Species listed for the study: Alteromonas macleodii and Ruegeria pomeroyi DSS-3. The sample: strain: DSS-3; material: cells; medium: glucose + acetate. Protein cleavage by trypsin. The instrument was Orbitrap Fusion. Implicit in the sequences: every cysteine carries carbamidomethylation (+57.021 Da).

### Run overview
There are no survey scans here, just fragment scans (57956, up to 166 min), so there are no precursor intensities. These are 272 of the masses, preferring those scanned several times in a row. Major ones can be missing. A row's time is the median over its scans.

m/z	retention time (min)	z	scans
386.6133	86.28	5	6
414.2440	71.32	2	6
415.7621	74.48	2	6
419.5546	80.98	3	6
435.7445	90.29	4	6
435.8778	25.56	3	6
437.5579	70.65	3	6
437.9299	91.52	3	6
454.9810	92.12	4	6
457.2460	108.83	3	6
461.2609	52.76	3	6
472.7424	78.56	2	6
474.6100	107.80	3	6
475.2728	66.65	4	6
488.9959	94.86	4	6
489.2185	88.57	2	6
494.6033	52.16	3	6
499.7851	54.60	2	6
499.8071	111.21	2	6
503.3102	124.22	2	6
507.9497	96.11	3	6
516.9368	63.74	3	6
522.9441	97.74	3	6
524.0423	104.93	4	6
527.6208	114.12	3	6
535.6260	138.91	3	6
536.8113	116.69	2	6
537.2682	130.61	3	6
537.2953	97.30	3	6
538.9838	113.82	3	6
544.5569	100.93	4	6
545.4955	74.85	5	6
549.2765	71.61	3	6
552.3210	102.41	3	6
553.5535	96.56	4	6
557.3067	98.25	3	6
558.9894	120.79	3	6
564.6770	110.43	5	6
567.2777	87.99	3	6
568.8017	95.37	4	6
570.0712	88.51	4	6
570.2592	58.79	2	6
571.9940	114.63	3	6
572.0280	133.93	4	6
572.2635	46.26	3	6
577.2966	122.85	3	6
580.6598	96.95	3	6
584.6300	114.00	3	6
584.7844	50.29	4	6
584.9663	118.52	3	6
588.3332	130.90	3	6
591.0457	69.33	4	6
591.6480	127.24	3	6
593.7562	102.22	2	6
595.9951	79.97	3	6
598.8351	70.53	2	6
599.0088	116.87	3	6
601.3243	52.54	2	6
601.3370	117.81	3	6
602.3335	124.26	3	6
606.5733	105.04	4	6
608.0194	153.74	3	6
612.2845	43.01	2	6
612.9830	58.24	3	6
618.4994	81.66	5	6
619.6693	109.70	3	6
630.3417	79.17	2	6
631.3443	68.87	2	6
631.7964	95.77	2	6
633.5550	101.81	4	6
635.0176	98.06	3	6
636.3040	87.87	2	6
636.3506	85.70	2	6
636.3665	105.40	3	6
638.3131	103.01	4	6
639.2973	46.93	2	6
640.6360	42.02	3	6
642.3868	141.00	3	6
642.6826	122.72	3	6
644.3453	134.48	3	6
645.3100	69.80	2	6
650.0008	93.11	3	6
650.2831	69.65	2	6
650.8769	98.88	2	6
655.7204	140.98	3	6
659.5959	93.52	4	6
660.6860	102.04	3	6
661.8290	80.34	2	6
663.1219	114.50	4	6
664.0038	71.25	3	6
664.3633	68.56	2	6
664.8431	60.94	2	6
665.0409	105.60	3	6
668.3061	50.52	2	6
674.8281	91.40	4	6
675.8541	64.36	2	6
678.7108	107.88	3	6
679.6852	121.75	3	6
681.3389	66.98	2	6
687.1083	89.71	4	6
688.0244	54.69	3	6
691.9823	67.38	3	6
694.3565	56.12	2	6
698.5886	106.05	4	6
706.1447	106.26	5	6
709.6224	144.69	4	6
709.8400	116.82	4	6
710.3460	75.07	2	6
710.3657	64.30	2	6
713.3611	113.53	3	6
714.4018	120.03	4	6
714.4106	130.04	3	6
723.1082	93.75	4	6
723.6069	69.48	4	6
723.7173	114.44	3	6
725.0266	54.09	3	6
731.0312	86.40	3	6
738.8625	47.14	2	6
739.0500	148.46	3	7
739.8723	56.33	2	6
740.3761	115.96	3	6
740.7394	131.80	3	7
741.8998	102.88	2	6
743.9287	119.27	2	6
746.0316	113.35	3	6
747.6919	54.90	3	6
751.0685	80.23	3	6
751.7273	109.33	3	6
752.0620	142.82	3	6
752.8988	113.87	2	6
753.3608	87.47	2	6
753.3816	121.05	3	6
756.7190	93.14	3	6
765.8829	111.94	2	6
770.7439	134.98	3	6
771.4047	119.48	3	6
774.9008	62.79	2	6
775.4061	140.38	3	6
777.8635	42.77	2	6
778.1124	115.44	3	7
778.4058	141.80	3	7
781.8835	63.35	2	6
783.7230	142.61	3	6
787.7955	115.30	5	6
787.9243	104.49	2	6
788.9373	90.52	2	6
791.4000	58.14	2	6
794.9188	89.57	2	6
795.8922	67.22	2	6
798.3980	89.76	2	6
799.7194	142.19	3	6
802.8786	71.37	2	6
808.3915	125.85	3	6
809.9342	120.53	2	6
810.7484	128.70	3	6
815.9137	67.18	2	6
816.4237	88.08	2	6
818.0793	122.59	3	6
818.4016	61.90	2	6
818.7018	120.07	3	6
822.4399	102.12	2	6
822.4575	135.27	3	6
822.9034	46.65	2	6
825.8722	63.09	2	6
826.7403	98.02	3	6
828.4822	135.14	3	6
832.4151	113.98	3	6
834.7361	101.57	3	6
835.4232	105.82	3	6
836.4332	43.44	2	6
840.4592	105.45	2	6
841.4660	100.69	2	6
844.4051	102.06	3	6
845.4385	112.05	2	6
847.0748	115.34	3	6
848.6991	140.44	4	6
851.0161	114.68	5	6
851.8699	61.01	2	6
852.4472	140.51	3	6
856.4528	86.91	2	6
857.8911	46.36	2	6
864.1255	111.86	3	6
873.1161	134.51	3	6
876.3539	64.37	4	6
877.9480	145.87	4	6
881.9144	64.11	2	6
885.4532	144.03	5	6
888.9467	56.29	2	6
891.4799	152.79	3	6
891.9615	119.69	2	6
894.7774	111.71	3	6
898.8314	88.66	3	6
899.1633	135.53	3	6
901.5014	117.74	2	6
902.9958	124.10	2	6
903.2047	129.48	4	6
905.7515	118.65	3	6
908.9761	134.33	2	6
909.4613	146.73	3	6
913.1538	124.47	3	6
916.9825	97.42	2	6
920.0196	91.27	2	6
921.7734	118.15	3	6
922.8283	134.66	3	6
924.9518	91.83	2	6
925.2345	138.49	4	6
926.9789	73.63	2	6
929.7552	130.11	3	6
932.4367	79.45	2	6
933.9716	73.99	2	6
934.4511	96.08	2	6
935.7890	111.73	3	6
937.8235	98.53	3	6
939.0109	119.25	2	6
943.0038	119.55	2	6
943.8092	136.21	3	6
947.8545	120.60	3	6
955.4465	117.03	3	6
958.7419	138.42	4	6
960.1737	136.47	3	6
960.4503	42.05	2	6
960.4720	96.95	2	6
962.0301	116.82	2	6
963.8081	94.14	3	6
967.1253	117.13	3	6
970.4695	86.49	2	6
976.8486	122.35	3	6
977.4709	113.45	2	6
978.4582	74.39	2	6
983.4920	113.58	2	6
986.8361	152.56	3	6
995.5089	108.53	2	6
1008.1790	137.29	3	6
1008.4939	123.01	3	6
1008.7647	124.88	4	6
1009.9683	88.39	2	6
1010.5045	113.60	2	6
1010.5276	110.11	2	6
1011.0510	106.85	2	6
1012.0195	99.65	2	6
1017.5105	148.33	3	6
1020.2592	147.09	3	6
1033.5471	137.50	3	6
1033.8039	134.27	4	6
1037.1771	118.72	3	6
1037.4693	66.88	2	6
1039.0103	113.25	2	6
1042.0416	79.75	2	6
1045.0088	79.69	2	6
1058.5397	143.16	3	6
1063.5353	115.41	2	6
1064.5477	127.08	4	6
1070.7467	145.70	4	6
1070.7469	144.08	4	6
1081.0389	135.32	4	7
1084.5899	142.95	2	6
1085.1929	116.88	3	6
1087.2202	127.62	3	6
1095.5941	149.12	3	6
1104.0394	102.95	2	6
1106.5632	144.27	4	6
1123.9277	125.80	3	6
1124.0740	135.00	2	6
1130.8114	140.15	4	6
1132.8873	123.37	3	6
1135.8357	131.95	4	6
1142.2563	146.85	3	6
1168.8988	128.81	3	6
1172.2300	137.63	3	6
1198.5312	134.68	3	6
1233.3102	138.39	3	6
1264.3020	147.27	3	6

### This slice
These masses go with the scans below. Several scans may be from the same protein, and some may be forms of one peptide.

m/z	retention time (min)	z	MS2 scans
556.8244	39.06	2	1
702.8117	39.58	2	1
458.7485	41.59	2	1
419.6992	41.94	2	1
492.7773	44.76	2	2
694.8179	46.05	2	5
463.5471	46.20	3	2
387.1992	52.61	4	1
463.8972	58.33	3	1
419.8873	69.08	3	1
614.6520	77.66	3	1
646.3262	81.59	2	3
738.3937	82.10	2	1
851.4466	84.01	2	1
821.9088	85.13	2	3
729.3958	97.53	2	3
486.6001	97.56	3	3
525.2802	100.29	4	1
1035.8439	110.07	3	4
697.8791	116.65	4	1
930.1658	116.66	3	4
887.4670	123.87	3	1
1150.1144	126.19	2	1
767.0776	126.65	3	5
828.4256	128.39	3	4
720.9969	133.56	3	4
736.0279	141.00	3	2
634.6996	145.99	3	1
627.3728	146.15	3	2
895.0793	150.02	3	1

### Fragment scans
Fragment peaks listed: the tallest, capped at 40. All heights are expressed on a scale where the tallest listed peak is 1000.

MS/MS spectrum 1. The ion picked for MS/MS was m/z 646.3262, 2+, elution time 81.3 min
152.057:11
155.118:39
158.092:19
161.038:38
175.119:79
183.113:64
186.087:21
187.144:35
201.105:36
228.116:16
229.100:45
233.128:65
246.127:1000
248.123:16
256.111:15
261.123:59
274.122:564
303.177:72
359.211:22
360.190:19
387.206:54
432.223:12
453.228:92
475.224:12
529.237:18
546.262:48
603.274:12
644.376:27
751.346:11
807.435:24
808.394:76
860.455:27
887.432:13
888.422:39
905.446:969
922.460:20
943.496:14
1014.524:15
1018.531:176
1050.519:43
Ions assigned: 175.12 [y(1) +R], 303.18 [y(3) +GA], 432.22 [y(4) +E], 546.26 [y(5) +N], 808.39 [y(7) +YV], 905.45 [y(8) +P], 453.23 [y(8)²⁺], 1018.53 [y(9) +I], 274.12 [b(2) +CI], 387.21 [b(3) +I], 158.09 [y(1)-NH3], 529.24 [y(5)-NH3], 887.43 [y(8)-H2O], 888.42 [y(8)-NH3], 256.11 [b(2)-H2O], 246.13 [a(2)], 359.21 [a(3)], 233.13 [PY-CO internal], 261.12 [PY internal], 360.19 [PYV internal], 603.27 [PYVNE internal]
Best hit: CIIPYVNEGAR
Conf.: near certain, 99%
Source protein: Fatty oxidation complex, alpha subunit (fabJ-1, Q5LPC8)

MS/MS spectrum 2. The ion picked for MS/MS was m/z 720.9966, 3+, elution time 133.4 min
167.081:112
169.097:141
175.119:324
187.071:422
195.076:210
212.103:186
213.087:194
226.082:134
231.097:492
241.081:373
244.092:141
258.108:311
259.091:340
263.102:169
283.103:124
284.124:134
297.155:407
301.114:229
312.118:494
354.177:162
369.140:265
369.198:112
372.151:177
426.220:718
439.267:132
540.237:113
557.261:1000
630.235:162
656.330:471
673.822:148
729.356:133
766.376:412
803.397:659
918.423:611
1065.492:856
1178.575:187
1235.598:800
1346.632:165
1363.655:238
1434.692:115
Ions assigned: 175.12 [y(1) +R], 369.20 [y(3) +GH], 426.22 [y(4) +G], 557.26 [y(5) +M], 656.33 [y(6) +V], 803.40 [y(7) +F], 918.42 [y(8) +D], 1065.49 [y(9) +F], 1178.58 [y(10) +L], 1235.60 [y(11) +G], 1363.66 [y(12) +Q], 1434.69 [y(13) +A], 766.38 [y(14)²⁺ +P], 259.09 [b(2) +EE], 630.24 [b(6)], 540.24 [y(5)-NH3], 1346.63 [y(12)-NH3], 673.82 [y(12)-NH3²⁺], 241.08 [b(2)-H2O], 312.12 [b(3)-H2O], 369.14 [b(4)-H2O], 231.10 [a(2)], 169.10 [PA internal], 187.07 [GE internal], 212.10 [NP internal], 226.08 [EN-H2O internal], 244.09 [EN internal], 258.11 [EAG internal], 263.10 [FD internal], 283.10 [GEN-H2O internal], 297.16 [PAQ internal], 301.11 [GEN internal], 354.18 [PAQG internal], 372.15 [AGEN internal]
Best hit: EEAGENPAQGLFDFVMGGHR
Conf.: near certain, 99%
Source protein: Fatty oxidation complex, alpha subunit (fabJ-1, Q5LPC8)

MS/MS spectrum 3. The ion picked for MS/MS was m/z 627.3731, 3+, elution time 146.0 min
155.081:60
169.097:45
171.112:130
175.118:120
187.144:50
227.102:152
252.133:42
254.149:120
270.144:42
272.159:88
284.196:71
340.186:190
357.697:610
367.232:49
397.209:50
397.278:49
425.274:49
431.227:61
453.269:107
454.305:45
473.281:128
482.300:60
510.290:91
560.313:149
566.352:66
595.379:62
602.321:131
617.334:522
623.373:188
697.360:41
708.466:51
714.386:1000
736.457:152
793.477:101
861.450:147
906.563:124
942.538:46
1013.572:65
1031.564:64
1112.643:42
Ions assigned: 175.12 [y(1) +R], 560.31 [y(6)], 617.33 [y(7) +G], 714.39 [y(8) +P], 357.70 [y(8)²⁺], 861.45 [y(9) +F], 431.23 [y(9)²⁺], 1031.56 [y(11) +GI], 171.11 [b(2) +IG], 284.20 [b(3) +L], 510.29 [b(5) +PE], 623.37 [b(6) +I], 736.46 [b(7) +L], 906.56 [b(9) +LG], 697.36 [y(8)-NH3], 595.38 [a(6)], 708.47 [a(7)], 155.08 [PG internal], 227.10 [PE internal], 254.15 [GTI-H2O internal], 272.16 [GTI internal], 340.19 [LPE internal], 397.21 [GLPE internal], 397.28 [ILLG internal], 453.27 [LPEI internal], 566.35 [PEILL internal]
Best hit: IGLPEILLGIFPGGGGTIR
Conf.: near certain, 99%
Source protein: Fatty oxidation complex, alpha subunit (fabJ-1, Q5LPC8)

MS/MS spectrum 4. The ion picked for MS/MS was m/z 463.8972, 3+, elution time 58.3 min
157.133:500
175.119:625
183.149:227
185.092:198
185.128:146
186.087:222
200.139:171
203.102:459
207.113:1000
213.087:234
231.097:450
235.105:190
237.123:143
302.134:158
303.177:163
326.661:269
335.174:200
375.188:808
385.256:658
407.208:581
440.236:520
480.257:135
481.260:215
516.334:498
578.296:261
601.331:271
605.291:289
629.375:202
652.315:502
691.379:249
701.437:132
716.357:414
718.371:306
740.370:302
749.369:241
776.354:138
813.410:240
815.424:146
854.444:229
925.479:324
Ions assigned: 335.17 [y(3) +GMK], 578.30 [y(5) +DK], 691.38 [y(6) +L], 854.44 [y(7) +Y], 925.48 [y(8) +A], 235.11 [b(2) +AY], 207.11 [a(2)]
Best hit: AYTEAYLDKGMK
Conf.: near certain, 99%
Source protein: Fatty oxidation complex, alpha subunit (fabJ-1, Q5LPC8)
Probably mixed in: QNYSFPPDHGAR (3+, m/z 463.55): 175.12 [y(1)], 303.18 [y(3)], 440.24 [y(4)], 652.32 [y(6)], 749.37 [y(7)]

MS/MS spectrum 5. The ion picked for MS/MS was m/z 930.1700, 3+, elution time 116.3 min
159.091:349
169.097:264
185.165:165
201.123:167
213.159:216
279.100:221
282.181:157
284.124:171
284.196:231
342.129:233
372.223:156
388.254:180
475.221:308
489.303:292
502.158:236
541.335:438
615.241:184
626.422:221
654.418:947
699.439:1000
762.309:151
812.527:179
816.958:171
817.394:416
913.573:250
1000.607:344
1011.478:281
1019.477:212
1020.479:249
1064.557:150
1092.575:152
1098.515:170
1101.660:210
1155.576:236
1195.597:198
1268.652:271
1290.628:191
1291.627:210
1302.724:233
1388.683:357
Ions assigned: 388.25 [y(4)], 489.30 [y(5) +T], 699.44 [y(7) +PI], 812.53 [y(8) +L], 913.57 [y(9) +T], 1000.61 [y(10) +S], 1101.66 [y(11) +T], 1302.72 [y(13) +SN], 541.34 [b(5)], 654.42 [b(6) +I], 1155.58 [b(10)], 1268.65 [b(11) +I], 201.12 [y(2)-NH3], 626.42 [a(6)], 342.13 [PED internal], 502.16 [PEDC internal], 615.24 [PEDCI internal], 762.31 [PEDCIF internal]
Best hit: KVEAIIPEDCIFASNTSTLPITGLAK
Conf.: very likely, 90%
Source protein: Fatty oxidation complex, alpha subunit (fabJ-1, Q5LPC8)

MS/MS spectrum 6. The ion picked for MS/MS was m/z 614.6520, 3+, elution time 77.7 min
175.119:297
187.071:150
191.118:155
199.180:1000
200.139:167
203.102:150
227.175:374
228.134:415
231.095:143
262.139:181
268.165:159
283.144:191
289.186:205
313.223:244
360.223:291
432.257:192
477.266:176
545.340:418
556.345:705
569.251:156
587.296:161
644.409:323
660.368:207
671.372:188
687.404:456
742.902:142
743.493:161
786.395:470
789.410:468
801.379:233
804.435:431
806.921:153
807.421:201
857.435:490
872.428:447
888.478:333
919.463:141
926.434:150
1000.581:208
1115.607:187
Ions assigned: 289.19 [y(3) +AAK], 360.22 [y(4) +A], 556.35 [y(6) +PV], 671.37 [y(7) +D], 786.40 [y(8) +D], 857.44 [y(9) +A], 200.14 [b(2) +AK], 587.30 [b(6)], 872.43 [b(9) +VDA], 268.17 [PVA internal]
Best hit: AKGAQMVDALADDPVAAAK
Conf.: near certain, 99%
Source protein: Fatty oxidation complex, alpha subunit (fabJ-1, Q5LPC8)
Probably mixed in: IGGLVEDGTLVR (2+, m/z 614.85): 175.12 [y(1)], 228.13 [b(3)], 545.34 [y(5)], 660.37 [y(6)], 789.41 [y(7)], 888.48 [y(8)], 1115.61 [y(11)]

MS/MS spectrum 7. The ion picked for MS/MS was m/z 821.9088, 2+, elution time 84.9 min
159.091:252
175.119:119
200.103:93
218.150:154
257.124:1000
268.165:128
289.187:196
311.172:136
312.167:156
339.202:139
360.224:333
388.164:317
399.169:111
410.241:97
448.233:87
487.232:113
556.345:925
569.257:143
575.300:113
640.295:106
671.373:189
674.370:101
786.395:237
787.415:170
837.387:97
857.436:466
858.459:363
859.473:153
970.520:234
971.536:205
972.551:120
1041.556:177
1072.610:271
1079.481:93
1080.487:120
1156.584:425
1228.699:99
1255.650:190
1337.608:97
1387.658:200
Compared with scan 6, this peptide measures about 199.13 Da lighter. The peaks in common include scan 6's y(3), y(4), y(6) and y(7). Shifted by that mass: that scan's b(6) to 388.16 (b(4) here).
Ions assigned: 218.15 [y(2) +AK], 289.19 [y(3) +A], 360.22 [y(4) +A], 556.35 [y(6) +PV], 671.37 [y(7) +D], 970.52 [y(10) +LAD], 1041.56 [y(11) +A], 1156.58 [y(12) +D], 1255.65 [y(13) +V], 257.12 [b(3) +GAQ], 388.16 [b(4) +M], 487.23 [b(5) +V], 1337.61 [b(14)-NH3], 200.10 [AQ internal], 268.17 [PVA internal], 339.20 [PVAA internal], 410.24 [PVAAA internal]
Best hit: GAQMVDALADDPVAAAK
Conf.: near certain, 99%
Source protein: Fatty oxidation complex, alpha subunit (fabJ-1, Q5LPC8)

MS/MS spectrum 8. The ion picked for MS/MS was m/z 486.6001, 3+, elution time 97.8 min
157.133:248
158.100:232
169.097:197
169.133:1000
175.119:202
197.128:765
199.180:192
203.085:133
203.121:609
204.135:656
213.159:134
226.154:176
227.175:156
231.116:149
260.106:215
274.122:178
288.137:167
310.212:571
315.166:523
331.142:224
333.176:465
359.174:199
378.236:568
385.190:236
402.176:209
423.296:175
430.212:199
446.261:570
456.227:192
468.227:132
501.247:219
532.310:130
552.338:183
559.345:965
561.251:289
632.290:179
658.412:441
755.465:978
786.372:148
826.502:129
Ions assigned: 204.14 [y(2) +GK], 333.18 [y(3) +E], 446.26 [y(4) +L], 559.35 [y(5) +L], 658.41 [y(6) +V], 755.47 [y(7) +P], 378.24 [y(7)²⁺], 826.50 [y(8) +A], 231.12 [b(2) +MV], 288.14 [b(3) +G], 359.17 [b(4) +A], 561.25 [b(6) +MA], 632.29 [b(7) +A], 315.17 [y(3)-H2O], 203.12 [a(2)], 169.10 [AP internal], 169.13 [PV-CO internal], 197.13 [PV internal], 199.18 [LL-CO internal], 203.09 [AM internal], 213.16 [VL internal], 227.18 [LL internal], 260.11 [GAM internal], 274.12 [AMA internal], 310.21 [PVL internal], 331.14 [GAMA internal], 423.30 [PVLL internal], 552.34 [PVLLE internal]
Best hit: MVGAMAAAPVLLEGK
Conf.: near certain, 99%
Source protein: Fatty oxidation complex, alpha subunit (fabJ-1, Q5LPC8)

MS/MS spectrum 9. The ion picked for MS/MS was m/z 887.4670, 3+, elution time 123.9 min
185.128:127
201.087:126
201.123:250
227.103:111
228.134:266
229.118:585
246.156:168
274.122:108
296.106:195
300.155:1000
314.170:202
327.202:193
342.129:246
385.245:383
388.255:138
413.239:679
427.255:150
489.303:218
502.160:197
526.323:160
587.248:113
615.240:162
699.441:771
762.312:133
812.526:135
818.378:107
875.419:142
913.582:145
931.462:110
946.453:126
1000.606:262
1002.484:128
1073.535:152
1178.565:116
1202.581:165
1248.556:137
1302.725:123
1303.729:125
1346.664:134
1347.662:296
Compared with scan 5, the neutral mass is about 128.11 Da lighter. Shared peaks include that scan's y(4), y(5), y(7), y(8), y(10) and y(13).
Ions assigned: 388.26 [y(4)], 489.30 [y(5) +T], 699.44 [y(7) +PI], 812.53 [y(8) +L], 1000.61 [y(10) +ST], 1302.73 [y(13) +SNT], 229.12 [b(2) +VE], 300.16 [b(3) +A], 413.24 [b(4) +I], 526.32 [b(5) +I], 201.12 [a(2)], 385.25 [a(4)], 185.13 [AI internal], 201.09 [EA internal], 227.10 [PE internal], 274.12 [CI internal], 314.17 [EAI internal], 342.13 [PED internal], 427.26 [EAII internal], 502.16 [PEDC internal], 615.24 [PEDCI internal], 762.31 [PEDCIF internal], 1303.73 [y(13) isotope]
Best hit: VEAIIPEDCIFASNTSTLPITGLAK
Conf.: very likely, 90%
Source protein: Fatty oxidation complex, alpha subunit (fabJ-1, Q5LPC8)

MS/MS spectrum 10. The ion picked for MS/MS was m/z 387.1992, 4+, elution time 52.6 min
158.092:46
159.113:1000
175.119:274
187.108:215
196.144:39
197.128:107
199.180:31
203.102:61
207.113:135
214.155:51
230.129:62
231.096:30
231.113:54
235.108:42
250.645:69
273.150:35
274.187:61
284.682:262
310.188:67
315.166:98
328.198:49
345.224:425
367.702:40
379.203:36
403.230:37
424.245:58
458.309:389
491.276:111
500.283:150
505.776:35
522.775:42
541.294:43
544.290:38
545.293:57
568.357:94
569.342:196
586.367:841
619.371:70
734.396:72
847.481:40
Against scan 4, this peptide measures about 156.10 Da heavier. Recurring here: scan 4's b(2). Shifted by that mass: scan 4's y(3) to 491.28 (y(4) here), y(5) to 734.40 (y(6) here), y(6) to 847.48 (y(7) here).
Ions assigned: 175.12 [y(1) +R], 491.28 [y(4) +GMK], 619.37 [y(5) +K], 310.19 [y(5)²⁺], 734.40 [y(6) +D], 367.70 [y(6)²⁺], 847.48 [y(7) +L], 424.25 [y(7)²⁺], 505.78 [y(8)²⁺ +Y], 541.29 [y(9)²⁺ +A], 235.11 [b(2) +AY], 158.09 [y(1)-NH3], 207.11 [a(2)]
Best hit: AYTEAYLDKGMKR
Conf.: near certain, 99%
Source protein: Fatty oxidation complex, alpha subunit (fabJ-1, Q5LPC8)
Probably mixed in: SVQIGIR (2+, m/z 386.74): 187.11 [b(2)], 315.17 [b(3)], 345.22 [y(3)], 458.31 [y(4)], 586.37 [y(5)]

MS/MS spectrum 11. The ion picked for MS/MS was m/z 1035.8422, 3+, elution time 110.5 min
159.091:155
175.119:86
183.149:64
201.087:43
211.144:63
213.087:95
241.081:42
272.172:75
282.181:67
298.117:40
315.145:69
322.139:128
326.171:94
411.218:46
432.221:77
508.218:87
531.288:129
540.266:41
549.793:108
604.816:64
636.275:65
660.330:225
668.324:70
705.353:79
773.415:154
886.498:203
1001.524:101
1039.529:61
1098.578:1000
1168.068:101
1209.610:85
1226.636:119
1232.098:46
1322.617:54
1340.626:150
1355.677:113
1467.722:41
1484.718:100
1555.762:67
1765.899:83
Ions assigned: 175.12 [y(1) +R], 432.22 [y(3) +QE], 531.29 [y(4) +V], 660.33 [y(5) +E], 773.42 [y(6) +I], 886.50 [y(7) +L], 1001.52 [y(8) +D], 1098.58 [y(9) +P], 549.79 [y(9)²⁺], 1226.64 [y(10) +Q], 1355.68 [y(11) +E], 1484.72 [y(12) +E], 1555.76 [y(13) +A], 1765.90 [y(15) +PL], 322.14 [b(3) +TGY], 508.22 [b(4) +W], 636.28 [b(5) +Q], 1340.63 [b(11)], 1209.61 [y(10)-NH3], 604.82 [y(10)-H2O²⁺], 1322.62 [b(11)-H2O], 183.15 [PL-CO internal], 201.09 [AE internal], 211.14 [PL internal], 213.09 [PD internal], 282.18 [PLA internal], 315.15 [WQ internal], 326.17 [PDL internal], 540.27 [PLAEE internal], 668.32 [PLAEEQ internal], 159.09 [W immonium]
Best hit: TGYWQGLQDKYPLAEEQPDLIEVQER
Conf.: near certain, 99%
Source protein: Fatty oxidation complex, alpha subunit (fabJ-1, Q5LPC8)

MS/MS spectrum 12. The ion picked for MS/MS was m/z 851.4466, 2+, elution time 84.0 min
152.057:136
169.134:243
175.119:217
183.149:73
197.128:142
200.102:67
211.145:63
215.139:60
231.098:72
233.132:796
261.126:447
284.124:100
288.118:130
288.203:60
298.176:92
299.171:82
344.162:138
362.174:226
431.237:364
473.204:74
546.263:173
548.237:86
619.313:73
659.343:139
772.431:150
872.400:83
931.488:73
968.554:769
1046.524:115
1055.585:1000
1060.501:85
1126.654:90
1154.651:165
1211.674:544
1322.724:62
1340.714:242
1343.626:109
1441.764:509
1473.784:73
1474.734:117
Ions assigned: 175.12 [y(1) +R], 431.24 [y(4) +NAA], 546.26 [y(5) +D], 659.34 [y(6) +I], 772.43 [y(7) +L], 968.55 [y(9) +PV], 1055.59 [y(10) +S], 1154.65 [y(11) +V], 1211.67 [y(12) +G], 1340.71 [y(13) +E], 1441.76 [y(14) +T], 261.13 [b(2) +M(+15.99)I], 362.17 [b(3) +T], 548.24 [b(5) +EG], 197.13 [b(2)-CH4SO], 298.18 [b(3)-CH4SO], 344.16 [b(3)-H2O], 473.20 [b(4)-H2O], 233.13 [a(2)], 215.14 [IT internal], 231.10 [TE internal], 288.12 [TEG internal]
Best hit: M(+15.99)ITEGVSPVLIDNAAR
Conf.: near certain, 99%
Source protein: Fatty oxidation complex, alpha subunit (fabJ-1, Q5LPC8)

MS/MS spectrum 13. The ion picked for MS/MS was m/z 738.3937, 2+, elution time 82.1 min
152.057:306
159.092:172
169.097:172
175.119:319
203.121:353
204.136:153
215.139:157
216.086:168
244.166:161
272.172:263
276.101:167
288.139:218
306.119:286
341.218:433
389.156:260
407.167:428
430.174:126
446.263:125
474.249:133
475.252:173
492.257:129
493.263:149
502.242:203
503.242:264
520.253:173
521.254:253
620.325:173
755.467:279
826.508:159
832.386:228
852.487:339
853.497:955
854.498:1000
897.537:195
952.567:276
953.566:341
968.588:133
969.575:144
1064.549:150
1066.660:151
Ions assigned: 204.14 [y(2) +GK], 446.26 [y(4) +LE], 755.47 [y(7) +PVL], 826.51 [y(8) +A], 897.54 [y(9) +A], 968.59 [y(10) +A], 288.14 [b(3) +MVG], 203.12 [a(2)]
Best hit: MVGAM(+15.99)AAAPVLLEGK selected as M+2
Conf.: near certain, 98%
Source protein: Fatty oxidation complex, alpha subunit (fabJ-1, Q5LPC8)

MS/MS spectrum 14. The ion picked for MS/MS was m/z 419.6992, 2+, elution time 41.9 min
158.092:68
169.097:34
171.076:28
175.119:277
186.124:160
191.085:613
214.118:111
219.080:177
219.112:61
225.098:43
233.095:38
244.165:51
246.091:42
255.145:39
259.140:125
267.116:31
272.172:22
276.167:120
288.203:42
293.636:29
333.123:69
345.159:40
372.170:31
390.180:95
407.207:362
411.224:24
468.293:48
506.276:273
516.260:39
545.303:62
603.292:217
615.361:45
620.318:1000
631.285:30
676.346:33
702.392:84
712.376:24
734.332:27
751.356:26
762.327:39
Ions assigned: 175.12 [y(1) +R], 276.17 [y(2) +T], 407.21 [y(3) +M], 506.28 [y(4) +V], 620.32 [y(5) +N], 751.36 [y(6) +M], 219.08 [b(2) +SM], 333.12 [b(3) +N], 158.09 [y(1)-NH3], 259.14 [y(2)-NH3], 390.18 [y(3)-NH3], 603.29 [y(5)-NH3], 734.33 [y(6)-NH3], 191.09 [a(2)], 186.12 [NV-CO internal], 214.12 [NV internal], 233.10 [MT internal], 246.09 [MN internal], 345.16 [MNV internal]
Best hit: SMNVMTR
Conf.: near certain, 99%
Source protein: Fatty oxidation complex, alpha subunit (fabJ-1, Q5LPC8)

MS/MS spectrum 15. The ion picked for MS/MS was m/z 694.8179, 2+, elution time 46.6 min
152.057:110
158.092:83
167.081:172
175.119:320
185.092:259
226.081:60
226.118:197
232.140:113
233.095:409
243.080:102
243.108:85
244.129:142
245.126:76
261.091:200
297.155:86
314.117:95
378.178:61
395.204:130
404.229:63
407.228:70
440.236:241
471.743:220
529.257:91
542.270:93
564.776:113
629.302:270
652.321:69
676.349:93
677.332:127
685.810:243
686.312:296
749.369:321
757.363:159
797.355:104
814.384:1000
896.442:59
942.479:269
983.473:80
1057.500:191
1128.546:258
Ions assigned: 175.12 [y(1) +R], 232.14 [y(2) +G], 395.20 [y(3) +Y], 542.27 [y(4) +F], 629.30 [y(5) +S], 757.36 [y(6) +Q], 814.38 [y(7) +G], 942.48 [y(8) +K], 471.74 [y(8)²⁺], 1057.50 [y(9) +D], 529.26 [y(9)²⁺], 1128.55 [y(10) +A], 564.78 [y(10)²⁺], 261.09 [b(2) +EM], 158.09 [y(1)-NH3], 378.18 [y(3)-NH3], 797.36 [y(7)-NH3], 243.08 [b(2)-H2O], 314.12 [b(3)-H2O], 233.10 [a(2)], 685.81 [p-H2O²⁺], 244.13 [DK internal], 686.31 [p-H2O²⁺ isotope]
Best hit: EMADKGQSFYGR
Conf.: near certain, 99%
Source protein: Fatty oxidation complex, alpha subunit (fabJ-1, Q5LPC8)

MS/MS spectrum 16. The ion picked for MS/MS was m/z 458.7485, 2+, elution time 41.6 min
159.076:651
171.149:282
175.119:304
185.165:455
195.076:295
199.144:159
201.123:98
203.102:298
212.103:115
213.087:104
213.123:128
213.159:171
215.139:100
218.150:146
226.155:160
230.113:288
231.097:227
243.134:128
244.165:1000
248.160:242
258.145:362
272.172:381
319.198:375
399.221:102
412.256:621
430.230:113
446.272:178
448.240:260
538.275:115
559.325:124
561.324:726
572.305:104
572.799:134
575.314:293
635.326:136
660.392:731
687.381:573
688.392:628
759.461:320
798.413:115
Ions assigned: 244.17 [y(2) +PK], 412.26 [y(4) +PA], 559.33 [y(5) +F], 687.38 [y(7) +GA], 230.11 [b(2) +TQ], 226.16 [y(2)-H2O], 798.41 [y(8)-NH3], 212.10 [b(2)-H2O], 213.09 [b(2)-NH3]
Best hit: TQGAFPAPK
Conf.: near certain, 99%
Source protein: Fatty oxidation complex, alpha subunit (fabJ-1, Q5LPC8)
Probably mixed in: SAVVIETAK (2+, m/z 459.27): 159.08 [b(2)], 218.15 [y(2)], 258.15 [b(3)], 319.20 [y(3)], 448.24 [y(4)], 561.32 [y(5)], 660.39 [y(6)], 759.46 [y(7)]

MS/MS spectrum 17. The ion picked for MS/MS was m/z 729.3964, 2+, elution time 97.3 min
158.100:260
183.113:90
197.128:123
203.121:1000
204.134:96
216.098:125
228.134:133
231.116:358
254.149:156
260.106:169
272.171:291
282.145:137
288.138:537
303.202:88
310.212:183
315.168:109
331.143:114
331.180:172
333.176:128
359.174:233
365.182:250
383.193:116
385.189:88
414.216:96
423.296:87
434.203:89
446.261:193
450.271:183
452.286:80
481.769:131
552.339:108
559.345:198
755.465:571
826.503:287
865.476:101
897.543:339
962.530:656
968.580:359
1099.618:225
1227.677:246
The same neutral mass as scan 8, in a different charge state. Shared peaks include scan 8's b(3), b(4), y(2), y(3), y(4), y(5), y(7) and y(8).
Ions assigned: 204.13 [y(2) +GK], 333.18 [y(3) +E], 446.26 [y(4) +L], 559.35 [y(5) +L], 755.47 [y(7) +PV], 826.50 [y(8) +A], 897.54 [y(9) +A], 968.58 [y(10) +A], 1099.62 [y(11) +M], 1227.68 [y(13) +GA], 231.12 [b(2) +MV], 288.14 [b(3) +G], 359.17 [b(4) +A], 315.17 [y(3)-H2O], 203.12 [a(2)], 331.18 [a(4)], 197.13 [PV internal], 228.13 [VGA internal], 260.11 [GAM internal], 310.21 [PVL internal], 331.14 [GAMA internal], 423.30 [PVLL internal], 552.34 [PVLLE internal]
Best hit: MVGAMAAAPVLLEGK
Conf.: near certain, 99%
Source protein: Fatty oxidation complex, alpha subunit (fabJ-1, Q5LPC8)

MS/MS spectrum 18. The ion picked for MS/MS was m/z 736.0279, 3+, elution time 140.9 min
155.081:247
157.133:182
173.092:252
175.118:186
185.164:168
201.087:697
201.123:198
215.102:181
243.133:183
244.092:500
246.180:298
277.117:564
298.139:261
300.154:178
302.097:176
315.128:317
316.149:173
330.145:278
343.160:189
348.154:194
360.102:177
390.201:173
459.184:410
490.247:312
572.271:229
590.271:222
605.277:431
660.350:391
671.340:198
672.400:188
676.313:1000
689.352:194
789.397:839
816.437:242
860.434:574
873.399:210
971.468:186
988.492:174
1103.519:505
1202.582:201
Ions assigned: 246.18 [y(2) +VK], 490.25 [y(4) +DE], 605.28 [y(5) +D], 676.31 [y(6) +A], 789.40 [y(7) +L], 860.43 [y(8) +A], 988.49 [y(9) +Q], 1103.52 [y(10) +D], 1202.58 [y(11) +V], 201.09 [b(2) +EA], 348.15 [b(3) +F], 689.35 [b(6) +ELV], 971.47 [y(9)-NH3], 330.15 [b(3)-H2O], 459.18 [b(4)-H2O], 572.27 [b(5)-H2O], 671.34 [b(6)-H2O], 873.40 [b(8)-H2O], 173.09 [a(2)], 201.12 [SL internal], 215.10 [VD internal], 243.13 [EL internal], 244.09 [DQ internal], 277.12 [FE internal], 298.14 [DSL-H2O internal], 300.15 [LAD internal], 302.10 [ADD internal], 315.13 [DQA internal], 316.15 [DSL internal], 343.16 [VDQ internal], 360.10 [DDE internal], 390.20 [FEL internal]
Best hit: EAFELVDSLVDQALADDEVK
Conf.: near certain, 99%
Source protein: Fatty oxidation complex, alpha subunit (fabJ-1, Q5LPC8)

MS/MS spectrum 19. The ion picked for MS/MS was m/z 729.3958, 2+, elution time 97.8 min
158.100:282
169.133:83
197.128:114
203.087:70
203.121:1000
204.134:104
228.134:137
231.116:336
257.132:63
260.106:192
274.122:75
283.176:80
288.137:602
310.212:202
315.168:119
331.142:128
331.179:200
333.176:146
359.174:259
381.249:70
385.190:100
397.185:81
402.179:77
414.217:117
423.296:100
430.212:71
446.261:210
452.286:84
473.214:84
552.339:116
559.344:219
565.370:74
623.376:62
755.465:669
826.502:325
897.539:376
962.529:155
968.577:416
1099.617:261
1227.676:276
The same precursor as scan 17. The peaks in common include that scan's y(4), y(5), y(7), y(8), y(9), y(10), y(11) and y(13).
Ions assigned: 204.13 [y(2) +GK], 333.18 [y(3) +E], 446.26 [y(4) +L], 559.34 [y(5) +L], 755.47 [y(7) +PV], 826.50 [y(8) +A], 897.54 [y(9) +A], 968.58 [y(10) +A], 1099.62 [y(11) +M], 1227.68 [y(13) +GA], 231.12 [b(2) +MV], 288.14 [b(3) +G], 359.17 [b(4) +A], 315.17 [y(3)-H2O], 203.12 [a(2)], 331.18 [a(4)], 169.13 [PV-CO internal], 197.13 [PV internal], 228.13 [VGA internal], 260.11 [GAM internal], 274.12 [AMA internal], 310.21 [PVL internal], 331.14 [GAMA internal], 381.25 [APVL internal], 423.30 [PVLL internal], 552.34 [PVLLE internal]
Best hit: MVGAMAAAPVLLEGK
Conf.: near certain, 99%
Source protein: Fatty oxidation complex, alpha subunit (fabJ-1, Q5LPC8)

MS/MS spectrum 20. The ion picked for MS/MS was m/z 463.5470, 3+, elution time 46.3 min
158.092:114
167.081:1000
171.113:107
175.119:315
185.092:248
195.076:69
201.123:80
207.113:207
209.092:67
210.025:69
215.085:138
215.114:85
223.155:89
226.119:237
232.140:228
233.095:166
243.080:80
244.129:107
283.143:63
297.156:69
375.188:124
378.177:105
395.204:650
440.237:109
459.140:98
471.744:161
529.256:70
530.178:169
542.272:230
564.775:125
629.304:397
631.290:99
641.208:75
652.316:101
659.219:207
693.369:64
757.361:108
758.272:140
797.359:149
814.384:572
The same neutral mass as scan 15, at another charge and at about the same time. Recurring here: scan 15's y(3), y(4), y(5), y(6), y(7), y(8)²⁺, y(9)²⁺ and y(10)²⁺.
Ions assigned: 175.12 [y(1) +R], 232.14 [y(2) +G], 395.20 [y(3) +Y], 542.27 [y(4) +F], 629.30 [y(5) +S], 757.36 [y(6) +Q], 814.38 [y(7) +G], 471.74 [y(8)²⁺ +K], 529.26 [y(9)²⁺ +D], 564.78 [y(10)²⁺ +A], 158.09 [y(1)-NH3], 215.11 [y(2)-NH3], 378.18 [y(3)-NH3], 797.36 [y(7)-NH3], 243.08 [b(2)-H2O], 233.10 [a(2)], 244.13 [DK internal]
Best hit: EMADKGQSFYGR
Conf.: near certain, 99%
Source protein: Fatty oxidation complex, alpha subunit (fabJ-1, Q5LPC8)

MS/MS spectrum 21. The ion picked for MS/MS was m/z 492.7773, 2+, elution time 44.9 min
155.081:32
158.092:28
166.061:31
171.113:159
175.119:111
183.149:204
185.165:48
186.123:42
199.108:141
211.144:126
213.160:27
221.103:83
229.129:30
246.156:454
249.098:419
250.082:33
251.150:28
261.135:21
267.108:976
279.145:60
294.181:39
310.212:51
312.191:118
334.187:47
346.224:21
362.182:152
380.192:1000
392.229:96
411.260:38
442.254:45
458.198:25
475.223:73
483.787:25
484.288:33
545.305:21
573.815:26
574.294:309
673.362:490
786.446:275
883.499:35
Ions assigned: 175.12 [y(1) +R], 246.16 [y(2) +A], 475.22 [y(4) +ND], 574.29 [y(5) +V], 673.36 [y(6) +V], 786.45 [y(7) +I], 883.50 [y(8) +P], 442.25 [y(8)²⁺], 199.11 [b(2) +TP], 312.19 [b(3) +I], 411.26 [b(4) +V], 158.09 [y(1)-NH3], 229.13 [y(2)-NH3], 458.20 [y(4)-NH3], 294.18 [b(3)-H2O], 171.11 [a(2)], 310.21 [PIV internal]
Best hit: TPIVVNDAR
Conf.: near certain, 99%
Source protein: Fatty oxidation complex, alpha subunit (fabJ-1, Q5LPC8)

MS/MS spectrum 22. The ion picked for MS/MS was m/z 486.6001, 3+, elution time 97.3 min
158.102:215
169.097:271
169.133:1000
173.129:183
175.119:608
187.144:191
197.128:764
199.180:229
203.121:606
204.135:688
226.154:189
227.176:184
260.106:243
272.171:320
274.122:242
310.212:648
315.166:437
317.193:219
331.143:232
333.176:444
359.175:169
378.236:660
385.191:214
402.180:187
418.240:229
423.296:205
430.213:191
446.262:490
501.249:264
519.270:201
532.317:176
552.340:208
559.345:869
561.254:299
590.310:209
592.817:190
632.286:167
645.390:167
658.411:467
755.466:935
Same precursor as scan 8. Shared peaks include scan 8's b(7), y(2), y(3), y(4), y(5), y(6), y(7) and y(7)²⁺.
Ions assigned: 204.14 [y(2) +GK], 333.18 [y(3) +E], 446.26 [y(4) +L], 559.35 [y(5) +L], 658.41 [y(6) +V], 755.47 [y(7) +P], 378.24 [y(7)²⁺], 359.18 [b(4)], 561.25 [b(6) +MA], 632.29 [b(7) +A], 315.17 [y(3)-H2O], 203.12 [a(2)], 169.10 [AP internal], 169.13 [PV-CO internal], 197.13 [PV internal], 199.18 [LL-CO internal], 227.18 [LL internal], 260.11 [GAM internal], 274.12 [AMA internal], 310.21 [PVL internal], 331.14 [GAMA internal], 423.30 [PVLL internal], 552.34 [PVLLE internal]
Best hit: MVGAMAAAPVLLEGK
Conf.: near certain, 99%
Source protein: Fatty oxidation complex, alpha subunit (fabJ-1, Q5LPC8)

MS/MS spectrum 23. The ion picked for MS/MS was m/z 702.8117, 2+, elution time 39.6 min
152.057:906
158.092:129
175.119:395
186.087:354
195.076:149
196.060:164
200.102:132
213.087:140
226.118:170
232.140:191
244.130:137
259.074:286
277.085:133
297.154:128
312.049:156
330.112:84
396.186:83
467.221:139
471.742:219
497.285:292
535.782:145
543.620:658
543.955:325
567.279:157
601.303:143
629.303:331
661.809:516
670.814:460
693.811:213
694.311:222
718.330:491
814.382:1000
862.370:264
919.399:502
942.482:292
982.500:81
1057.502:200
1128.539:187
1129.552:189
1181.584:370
Against scan 15, the neutral mass is about 15.99 Da heavier. The peaks in common include scan 15's y(1), y(2), y(5), y(7), y(8), y(8)²⁺, y(9) and y(10). Moved by the same mass: scan 15's b(2) to 277.09.
Ions assigned: 175.12 [y(1) +R], 232.14 [y(2) +G], 629.30 [y(5) +SFY], 814.38 [y(7) +GQ], 942.48 [y(8) +K], 471.74 [y(8)²⁺], 1057.50 [y(9) +D], 1128.54 [y(10) +A], 277.09 [b(2) +EM(+15.99)], 158.09 [y(1)-NH3], 213.09 [b(2)-CH4SO], 259.07 [b(2)-H2O], 330.11 [b(3)-H2O], 670.81 [p-CH4SO²⁺], 693.81 [p-H2O²⁺], 694.31 [p-H2O²⁺ isotope], 1129.55 [y(10) isotope]
Best hit: EM(+15.99)ADKGQSFYGR
Conf.: near certain, 99%
Source protein: Fatty oxidation complex, alpha subunit (fabJ-1, Q5LPC8)

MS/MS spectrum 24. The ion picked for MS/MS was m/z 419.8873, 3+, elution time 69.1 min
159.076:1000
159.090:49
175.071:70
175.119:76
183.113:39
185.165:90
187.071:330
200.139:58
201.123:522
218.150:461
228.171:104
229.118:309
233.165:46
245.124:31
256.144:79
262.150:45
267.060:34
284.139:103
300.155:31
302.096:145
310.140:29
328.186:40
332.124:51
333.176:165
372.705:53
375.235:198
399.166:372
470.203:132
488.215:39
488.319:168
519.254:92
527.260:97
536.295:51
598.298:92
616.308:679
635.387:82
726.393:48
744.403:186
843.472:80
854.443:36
Ions assigned: 218.15 [y(2) +AK], 333.18 [y(3) +D], 519.25 [y(4) +W], 616.31 [y(5) +P], 744.40 [y(6) +K], 372.71 [y(6)²⁺], 843.47 [y(7) +V], 536.30 [y(9)²⁺ +DL], 187.07 [b(2) +DA], 302.10 [b(3) +D], 200.14 [y(2)-H2O], 201.12 [y(2)-NH3], 598.30 [y(5)-H2O], 726.39 [y(6)-H2O], 159.08 [a(2)], 228.17 [VK internal], 229.12 [DL internal], 256.14 [PW-CO internal], 284.14 [PW internal], 300.16 [ADL internal], 328.19 [DLV internal], 399.17 [PWD internal], 470.20 [PWDA internal], 527.26 [KPWD internal], 159.09 [W immonium]
Best hit: DADLVKPWDAK
Conf.: near certain, 99%
Source protein: Fatty oxidation complex, alpha subunit (fabJ-1, Q5LPC8)

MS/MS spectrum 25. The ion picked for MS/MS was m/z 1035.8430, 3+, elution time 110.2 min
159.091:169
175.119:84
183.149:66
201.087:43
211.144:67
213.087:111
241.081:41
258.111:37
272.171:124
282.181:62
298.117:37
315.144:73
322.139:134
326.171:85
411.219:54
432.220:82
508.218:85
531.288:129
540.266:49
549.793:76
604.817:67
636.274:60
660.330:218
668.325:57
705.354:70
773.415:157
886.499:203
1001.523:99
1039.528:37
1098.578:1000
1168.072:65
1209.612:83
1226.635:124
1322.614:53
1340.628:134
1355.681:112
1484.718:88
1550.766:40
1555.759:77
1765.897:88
The same precursor as scan 11 and at about the same time. Shared peaks include that scan's y(8), y(9), y(9)²⁺, y(10), y(11), y(12), y(13) and y(15).
Ions assigned: 175.12 [y(1) +R], 432.22 [y(3) +QE], 531.29 [y(4) +V], 660.33 [y(5) +E], 773.42 [y(6) +I], 886.50 [y(7) +L], 1001.52 [y(8) +D], 1098.58 [y(9) +P], 549.79 [y(9)²⁺], 1226.64 [y(10) +Q], 1355.68 [y(11) +E], 1484.72 [y(12) +E], 1555.76 [y(13) +A], 1765.90 [y(15) +PL], 322.14 [b(3) +TGY], 508.22 [b(4) +W], 636.27 [b(5) +Q], 1340.63 [b(11)], 1550.77 [b(13) +PL], 1209.61 [y(10)-NH3], 604.82 [y(10)-H2O²⁺], 1322.61 [b(11)-H2O], 183.15 [PL-CO internal], 201.09 [AE internal], 211.14 [PL internal], 213.09 [PD internal], 282.18 [PLA internal], 315.14 [WQ internal], 326.17 [PDL internal], 540.27 [PLAEE internal], 668.33 [PLAEEQ internal], 159.09 [W immonium]
Best hit: TGYWQGLQDKYPLAEEQPDLIEVQER
Conf.: near certain, 99%
Source protein: Fatty oxidation complex, alpha subunit (fabJ-1, Q5LPC8)

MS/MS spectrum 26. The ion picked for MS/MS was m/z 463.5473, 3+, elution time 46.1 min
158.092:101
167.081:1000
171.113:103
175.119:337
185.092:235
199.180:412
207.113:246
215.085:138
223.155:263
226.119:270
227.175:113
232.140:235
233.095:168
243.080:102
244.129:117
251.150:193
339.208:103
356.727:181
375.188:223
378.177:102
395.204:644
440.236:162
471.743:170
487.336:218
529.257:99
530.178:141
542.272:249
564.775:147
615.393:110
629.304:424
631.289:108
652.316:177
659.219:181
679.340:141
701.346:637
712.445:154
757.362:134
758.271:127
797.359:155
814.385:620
The same precursor as scan 20 and at about the same time. The peaks in common include that scan's y(3), y(4), y(5), y(6), y(7), y(8)²⁺, y(9)²⁺ and y(10)²⁺.
Ions assigned: 175.12 [y(1) +R], 232.14 [y(2) +G], 395.20 [y(3) +Y], 542.27 [y(4) +F], 629.30 [y(5) +S], 757.36 [y(6) +Q], 814.39 [y(7) +G], 471.74 [y(8)²⁺ +K], 529.26 [y(9)²⁺ +D], 564.78 [y(10)²⁺ +A], 158.09 [y(1)-NH3], 378.18 [y(3)-NH3], 797.36 [y(7)-NH3], 243.08 [b(2)-H2O], 233.10 [a(2)]
Best hit: EMADKGQSFYGR
Conf.: near certain, 99%
Source protein: Fatty oxidation complex, alpha subunit (fabJ-1, Q5LPC8)

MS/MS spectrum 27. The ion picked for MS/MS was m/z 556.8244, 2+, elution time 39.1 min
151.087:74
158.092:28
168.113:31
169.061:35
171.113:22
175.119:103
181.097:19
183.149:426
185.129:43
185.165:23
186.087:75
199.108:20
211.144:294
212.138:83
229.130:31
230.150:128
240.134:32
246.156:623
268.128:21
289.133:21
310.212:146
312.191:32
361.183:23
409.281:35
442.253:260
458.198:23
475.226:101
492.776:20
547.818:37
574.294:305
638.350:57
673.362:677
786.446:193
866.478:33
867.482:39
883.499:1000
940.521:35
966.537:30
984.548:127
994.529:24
Compared with scan 21, the neutral mass is about 128.09 Da heavier. Shared peaks include scan 21's y(1), y(2), y(4), y(5), y(6), y(7), y(8) and y(8)²⁺.
Ions assigned: 175.12 [y(1) +R], 246.16 [y(2) +A], 361.18 [y(3) +D], 475.23 [y(4) +N], 574.29 [y(5) +V], 673.36 [y(6) +V], 786.45 [y(7) +I], 883.50 [y(8) +P], 442.25 [y(8)²⁺], 984.55 [y(9) +T], 492.78 [y(9)²⁺], 230.15 [b(2) +KT], 158.09 [y(1)-NH3], 229.13 [y(2)-NH3], 458.20 [y(4)-NH3], 866.48 [y(8)-NH3], 966.54 [y(9)-H2O], 212.14 [b(2)-H2O], 547.82 [p-H2O²⁺], 171.11 [TP-CO internal], 181.10 [TP-H2O internal], 183.15 [PI-CO internal], 199.11 [TP internal], 211.14 [PI internal], 310.21 [PIV internal], 312.19 [TPI internal], 409.28 [PIVV internal], 638.35 [PIVVND internal]
Best hit: KTPIVVNDAR
Conf.: near certain, 99%
Source protein: Fatty oxidation complex, alpha subunit (fabJ-1, Q5LPC8)

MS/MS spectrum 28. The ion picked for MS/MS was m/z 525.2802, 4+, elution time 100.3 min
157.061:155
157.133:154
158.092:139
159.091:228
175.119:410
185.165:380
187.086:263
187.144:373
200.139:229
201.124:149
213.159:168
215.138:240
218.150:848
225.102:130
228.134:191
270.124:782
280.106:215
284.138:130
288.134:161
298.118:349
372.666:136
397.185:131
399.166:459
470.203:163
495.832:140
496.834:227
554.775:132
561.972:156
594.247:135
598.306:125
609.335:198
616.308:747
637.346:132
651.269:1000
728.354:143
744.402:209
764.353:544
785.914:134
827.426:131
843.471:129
Against scan 24, the neutral mass is about 840.45 Da heavier. Recurring here: scan 24's y(2), y(5), y(6) and y(7).
Ions assigned: 218.15 [y(2) +AK], 616.31 [y(5) +PWD], 744.40 [y(6) +K], 843.47 [y(7) +V], 785.91 [y(14)²⁺], 561.97 [y(15)³⁺ +L], 200.14 [y(2)-H2O], 201.12 [y(2)-NH3], 298.12 [b(2)-H2O], 397.19 [b(3)-H2O], 288.13 [a(2)], 399.17 [PWD internal], 470.20 [PWDA internal], 159.09 [W immonium]
Best hit: EWVLNAKDADLVKPWDAK
Conf.: very likely, 90%
Source protein: Fatty oxidation complex, alpha subunit (fabJ-1, Q5LPC8)

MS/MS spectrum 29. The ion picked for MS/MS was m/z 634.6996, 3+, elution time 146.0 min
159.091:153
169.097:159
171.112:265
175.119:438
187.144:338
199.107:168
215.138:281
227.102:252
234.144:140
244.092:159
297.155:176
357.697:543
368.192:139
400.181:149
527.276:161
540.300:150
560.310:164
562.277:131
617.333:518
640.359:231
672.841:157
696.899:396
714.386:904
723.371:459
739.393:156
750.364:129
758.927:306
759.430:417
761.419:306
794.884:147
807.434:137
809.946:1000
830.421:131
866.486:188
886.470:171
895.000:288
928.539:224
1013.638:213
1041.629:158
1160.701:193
Ions assigned: no assignments
Best hit: no reliable match

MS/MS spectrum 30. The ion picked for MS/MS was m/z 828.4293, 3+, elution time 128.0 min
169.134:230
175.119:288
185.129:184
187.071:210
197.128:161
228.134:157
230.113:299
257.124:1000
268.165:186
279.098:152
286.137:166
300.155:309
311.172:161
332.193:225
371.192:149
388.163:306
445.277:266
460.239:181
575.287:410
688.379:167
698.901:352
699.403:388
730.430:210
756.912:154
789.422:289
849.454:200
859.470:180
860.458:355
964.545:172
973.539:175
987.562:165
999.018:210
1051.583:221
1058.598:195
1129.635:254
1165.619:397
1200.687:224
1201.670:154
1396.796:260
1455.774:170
Compared with scan 7, the neutral mass is about 840.46 Da heavier. Shared peaks include that scan's b(3) and b(4). Moved by the same mass: that scan's y(2) to 1058.60 (y(9) here), y(3) to 1129.64 (y(10) here), y(6) to 1396.80 (y(13) here).
Ions assigned: 332.19 [y(3) +NAK], 445.28 [y(4) +L], 730.43 [y(6) +WV], 859.47 [y(7) +E], 987.56 [y(8) +K], 1058.60 [y(9) +A], 1129.64 [y(10) +A], 1396.80 [y(13) +PVA], 698.90 [y(13)²⁺], 849.45 [y(16)²⁺ +ADD], 999.02 [y(19)²⁺ +DAL], 257.12 [b(3) +GAQ], 388.16 [b(4) +M], 169.13 [PV-CO internal], 185.13 [AL internal], 187.07 [DA internal], 197.13 [PV internal], 228.13 [LN internal], 268.17 [PVA internal], 286.14 [VDA internal], 300.16 [DAL internal], 371.19 [DALA internal], 699.40 [y(13)²⁺ isotope]
Best hit: GAQMVDALADDPVAAAKEWVLNAK
Conf.: very likely, 90%
Source protein: Fatty oxidation complex, alpha subunit (fabJ-1, Q5LPC8)

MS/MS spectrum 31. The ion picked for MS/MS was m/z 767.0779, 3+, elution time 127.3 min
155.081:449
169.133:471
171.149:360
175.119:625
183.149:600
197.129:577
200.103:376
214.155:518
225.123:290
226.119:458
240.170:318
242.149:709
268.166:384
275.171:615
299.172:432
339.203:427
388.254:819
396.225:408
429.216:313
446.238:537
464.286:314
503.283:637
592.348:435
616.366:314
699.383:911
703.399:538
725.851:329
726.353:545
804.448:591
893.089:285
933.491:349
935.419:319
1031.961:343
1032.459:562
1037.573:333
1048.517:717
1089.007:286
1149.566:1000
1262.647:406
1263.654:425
Ions assigned: 275.17 [y(3) +GAK], 388.25 [y(4) +L], 503.28 [y(5) +D], 616.37 [y(6) +I], 703.40 [y(7) +S], 804.45 [y(8) +T], 933.49 [y(9) +E], 1048.52 [y(10) +D], 1149.57 [y(11) +T], 1262.65 [y(12) +L], 242.15 [b(2) +QL], 299.17 [b(3) +G], 446.24 [b(4) +F], 699.38 [b(7) +PVG], 1037.57 [b(10) +PIQ], 225.12 [b(2)-NH3], 429.22 [b(4)-NH3], 214.16 [a(2)], 155.08 [GP internal], 169.13 [PV-CO internal], 197.13 [PV internal], 268.17 [GPI internal], 339.20 [PIQ internal], 396.23 [GPIQ internal], 464.29 [PVGPI internal], 592.35 [PVGPIQ internal], 1263.65 [y(12) isotope]
Best hit: QLGFPVGPIQLTDETSIDLGAK
Conf.: very likely, 95%
Source protein: Fatty oxidation complex, alpha subunit (fabJ-1, Q5LPC8)

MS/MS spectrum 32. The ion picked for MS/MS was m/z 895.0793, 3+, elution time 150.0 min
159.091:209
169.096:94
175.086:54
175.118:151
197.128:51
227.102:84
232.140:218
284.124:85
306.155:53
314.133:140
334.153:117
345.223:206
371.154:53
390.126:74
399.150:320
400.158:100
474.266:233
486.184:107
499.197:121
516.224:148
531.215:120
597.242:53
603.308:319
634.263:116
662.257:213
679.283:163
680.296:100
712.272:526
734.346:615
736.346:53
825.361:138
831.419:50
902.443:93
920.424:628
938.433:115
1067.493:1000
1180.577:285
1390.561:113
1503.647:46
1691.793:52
Ions assigned: 175.12 [y(1) +R], 232.14 [y(2) +G], 345.22 [y(3) +L], 474.27 [y(4) +E], 603.31 [y(5) +E], 734.35 [y(6) +M], 920.42 [y(7) +W], 1067.49 [y(8) +F], 1180.58 [y(9) +I], 1691.79 [y(14)], 516.22 [b(6)], 679.28 [b(7) +Y], 1390.56 [b(14)], 1503.65 [b(15) +L], 499.20 [b(6)-NH3], 662.26 [b(7)-NH3], 169.10 [PA internal], 227.10 [PE internal], 284.12 [PAD internal], 314.13 [PES internal], 334.15 [FW internal], 371.15 [SPAD internal], 399.15 [PADD internal], 159.09 [W immonium]
Best hit: AAMGNAYPESPADDLIFWMEELGR
Conf.: near certain, 99%
Source protein: Fatty oxidation complex, alpha subunit (fabJ-1, Q5LPC8)

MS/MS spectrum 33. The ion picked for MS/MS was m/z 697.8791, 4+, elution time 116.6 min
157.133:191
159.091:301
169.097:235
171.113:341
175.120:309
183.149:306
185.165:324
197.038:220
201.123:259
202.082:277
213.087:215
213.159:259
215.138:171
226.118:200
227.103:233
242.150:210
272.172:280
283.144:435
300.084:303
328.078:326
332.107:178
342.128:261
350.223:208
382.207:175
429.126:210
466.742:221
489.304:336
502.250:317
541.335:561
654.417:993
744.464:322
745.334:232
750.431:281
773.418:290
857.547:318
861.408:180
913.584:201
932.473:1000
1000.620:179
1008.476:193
The same neutral mass as scan 5, in a different charge state and at about the same time. Shared peaks include scan 5's b(5), b(6), y(5), y(9) and y(10).
Ions assigned: 489.30 [y(5)], 350.22 [y(7)²⁺ +PI], 913.58 [y(9) +TL], 1000.62 [y(10) +S], 541.34 [b(5)], 654.42 [b(6) +I], 201.12 [y(2)-NH3], 242.15 [GLA internal], 342.13 [PED internal]
Best hit: KVEAIIPEDCIFASNTSTLPITGLAK
Conf.: toss-up, 60%
Source protein: Fatty oxidation complex, alpha subunit (fabJ-1, Q5LPC8), if the peptide is right

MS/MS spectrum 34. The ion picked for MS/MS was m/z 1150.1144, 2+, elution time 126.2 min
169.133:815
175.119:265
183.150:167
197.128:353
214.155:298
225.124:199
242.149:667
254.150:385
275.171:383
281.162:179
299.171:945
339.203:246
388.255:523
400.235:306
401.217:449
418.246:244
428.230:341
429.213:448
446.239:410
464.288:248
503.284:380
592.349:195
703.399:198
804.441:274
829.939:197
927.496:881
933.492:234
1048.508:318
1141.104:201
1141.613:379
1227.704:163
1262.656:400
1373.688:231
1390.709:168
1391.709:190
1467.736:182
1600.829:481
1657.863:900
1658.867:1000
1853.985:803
The same neutral mass as scan 31, at another charge. Shared peaks include scan 31's y(3), y(4), y(5), y(7), y(8), y(9), y(10) and y(12).
Ions assigned: 275.17 [y(3) +GAK], 388.26 [y(4) +L], 503.28 [y(5) +D], 703.40 [y(7) +SI], 804.44 [y(8) +T], 933.49 [y(9) +E], 1048.51 [y(10) +D], 1262.66 [y(12) +LT], 1390.71 [y(13) +Q], 1600.83 [y(15) +PI], 1657.86 [y(16) +G], 1853.99 [y(18) +PV], 927.50 [y(18)²⁺], 242.15 [b(2) +QL], 299.17 [b(3) +G], 446.24 [b(4) +F], 1373.69 [y(13)-NH3], 225.12 [b(2)-NH3], 281.16 [b(3)-H2O], 428.23 [b(4)-H2O], 429.21 [b(4)-NH3], 214.16 [a(2)], 418.25 [a(4)], 1141.10 [p-H2O²⁺], 1141.61 [p-NH3²⁺], 169.13 [PV-CO internal], 197.13 [PV internal], 254.15 [PVG internal], 339.20 [PIQ internal], 401.22 [GFPV internal], 464.29 [PVGPI internal], 592.35 [PVGPIQ internal], 1391.71 [y(13) isotope], 1658.87 [y(16) isotope]
Best hit: QLGFPVGPIQLTDETSIDLGAK
Conf.: near certain, 99%
Source protein: Fatty oxidation complex, alpha subunit (fabJ-1, Q5LPC8)

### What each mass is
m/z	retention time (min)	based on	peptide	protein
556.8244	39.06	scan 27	KTPIVVNDAR	fabJ-1
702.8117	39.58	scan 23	EM(+15.99)ADKGQSFYGR	fabJ-1
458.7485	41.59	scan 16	TQGAFPAPK	fabJ-1
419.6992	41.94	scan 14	SMNVMTR	fabJ-1
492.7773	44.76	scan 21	TPIVVNDAR	fabJ-1
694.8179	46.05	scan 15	EMADKGQSFYGR	fabJ-1
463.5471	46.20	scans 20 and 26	EMADKGQSFYGR	fabJ-1
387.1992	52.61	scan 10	AYTEAYLDKGMKR	fabJ-1
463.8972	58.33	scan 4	AYTEAYLDKGMK	fabJ-1
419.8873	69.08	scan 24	DADLVKPWDAK	fabJ-1
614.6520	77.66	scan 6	AKGAQMVDALADDPVAAAK	fabJ-1
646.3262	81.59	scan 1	CIIPYVNEGAR	fabJ-1
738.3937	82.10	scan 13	MVGAM(+15.99)AAAPVLLEGK selected as M+2	fabJ-1
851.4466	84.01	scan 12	M(+15.99)ITEGVSPVLIDNAAR	fabJ-1
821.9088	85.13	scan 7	GAQMVDALADDPVAAAK	fabJ-1
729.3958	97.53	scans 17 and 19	MVGAMAAAPVLLEGK	fabJ-1
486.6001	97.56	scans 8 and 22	MVGAMAAAPVLLEGK	fabJ-1
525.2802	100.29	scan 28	EWVLNAKDADLVKPWDAK	fabJ-1
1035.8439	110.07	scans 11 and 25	TGYWQGLQDKYPLAEEQPDLIEVQER	fabJ-1
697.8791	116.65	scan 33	KVEAIIPEDCIFASNTSTLPITGLAK (uncertain)	fabJ-1, if the peptide is right
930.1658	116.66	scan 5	KVEAIIPEDCIFASNTSTLPITGLAK	fabJ-1
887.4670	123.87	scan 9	VEAIIPEDCIFASNTSTLPITGLAK	fabJ-1
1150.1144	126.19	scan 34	QLGFPVGPIQLTDETSIDLGAK	fabJ-1
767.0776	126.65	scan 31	QLGFPVGPIQLTDETSIDLGAK	fabJ-1
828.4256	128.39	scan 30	GAQMVDALADDPVAAAKEWVLNAK	fabJ-1
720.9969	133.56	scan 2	EEAGENPAQGLFDFVMGGHR	fabJ-1
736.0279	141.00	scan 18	EAFELVDSLVDQALADDEVK	fabJ-1
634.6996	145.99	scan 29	unassigned	-
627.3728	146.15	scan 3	IGLPEILLGIFPGGGGTIR	fabJ-1
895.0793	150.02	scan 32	AAMGNAYPESPADDLIFWMEELGR	fabJ-1

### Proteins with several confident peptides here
- Scans 1, 2, 3, 4, 5, 6, 7, 8, 9, 10, 11, 12, 13, 14, 15, 16, 17, 18, 19, 20, 21, 22, 23, 24, 25, 26, 27, 28, 30, 31, 32 and 34: 23 peptides of Fatty oxidation complex, alpha subunit (fabJ-1, Q5LPC8). These scans cover residues 24-50, 75-94, 147-165, 169-183, 190-226, 255-263, 367-379, 426-451, 499-508, 515-563, 570-593, 612-637 and 713-724 of its 733 residues. Scan 33 may belong here too.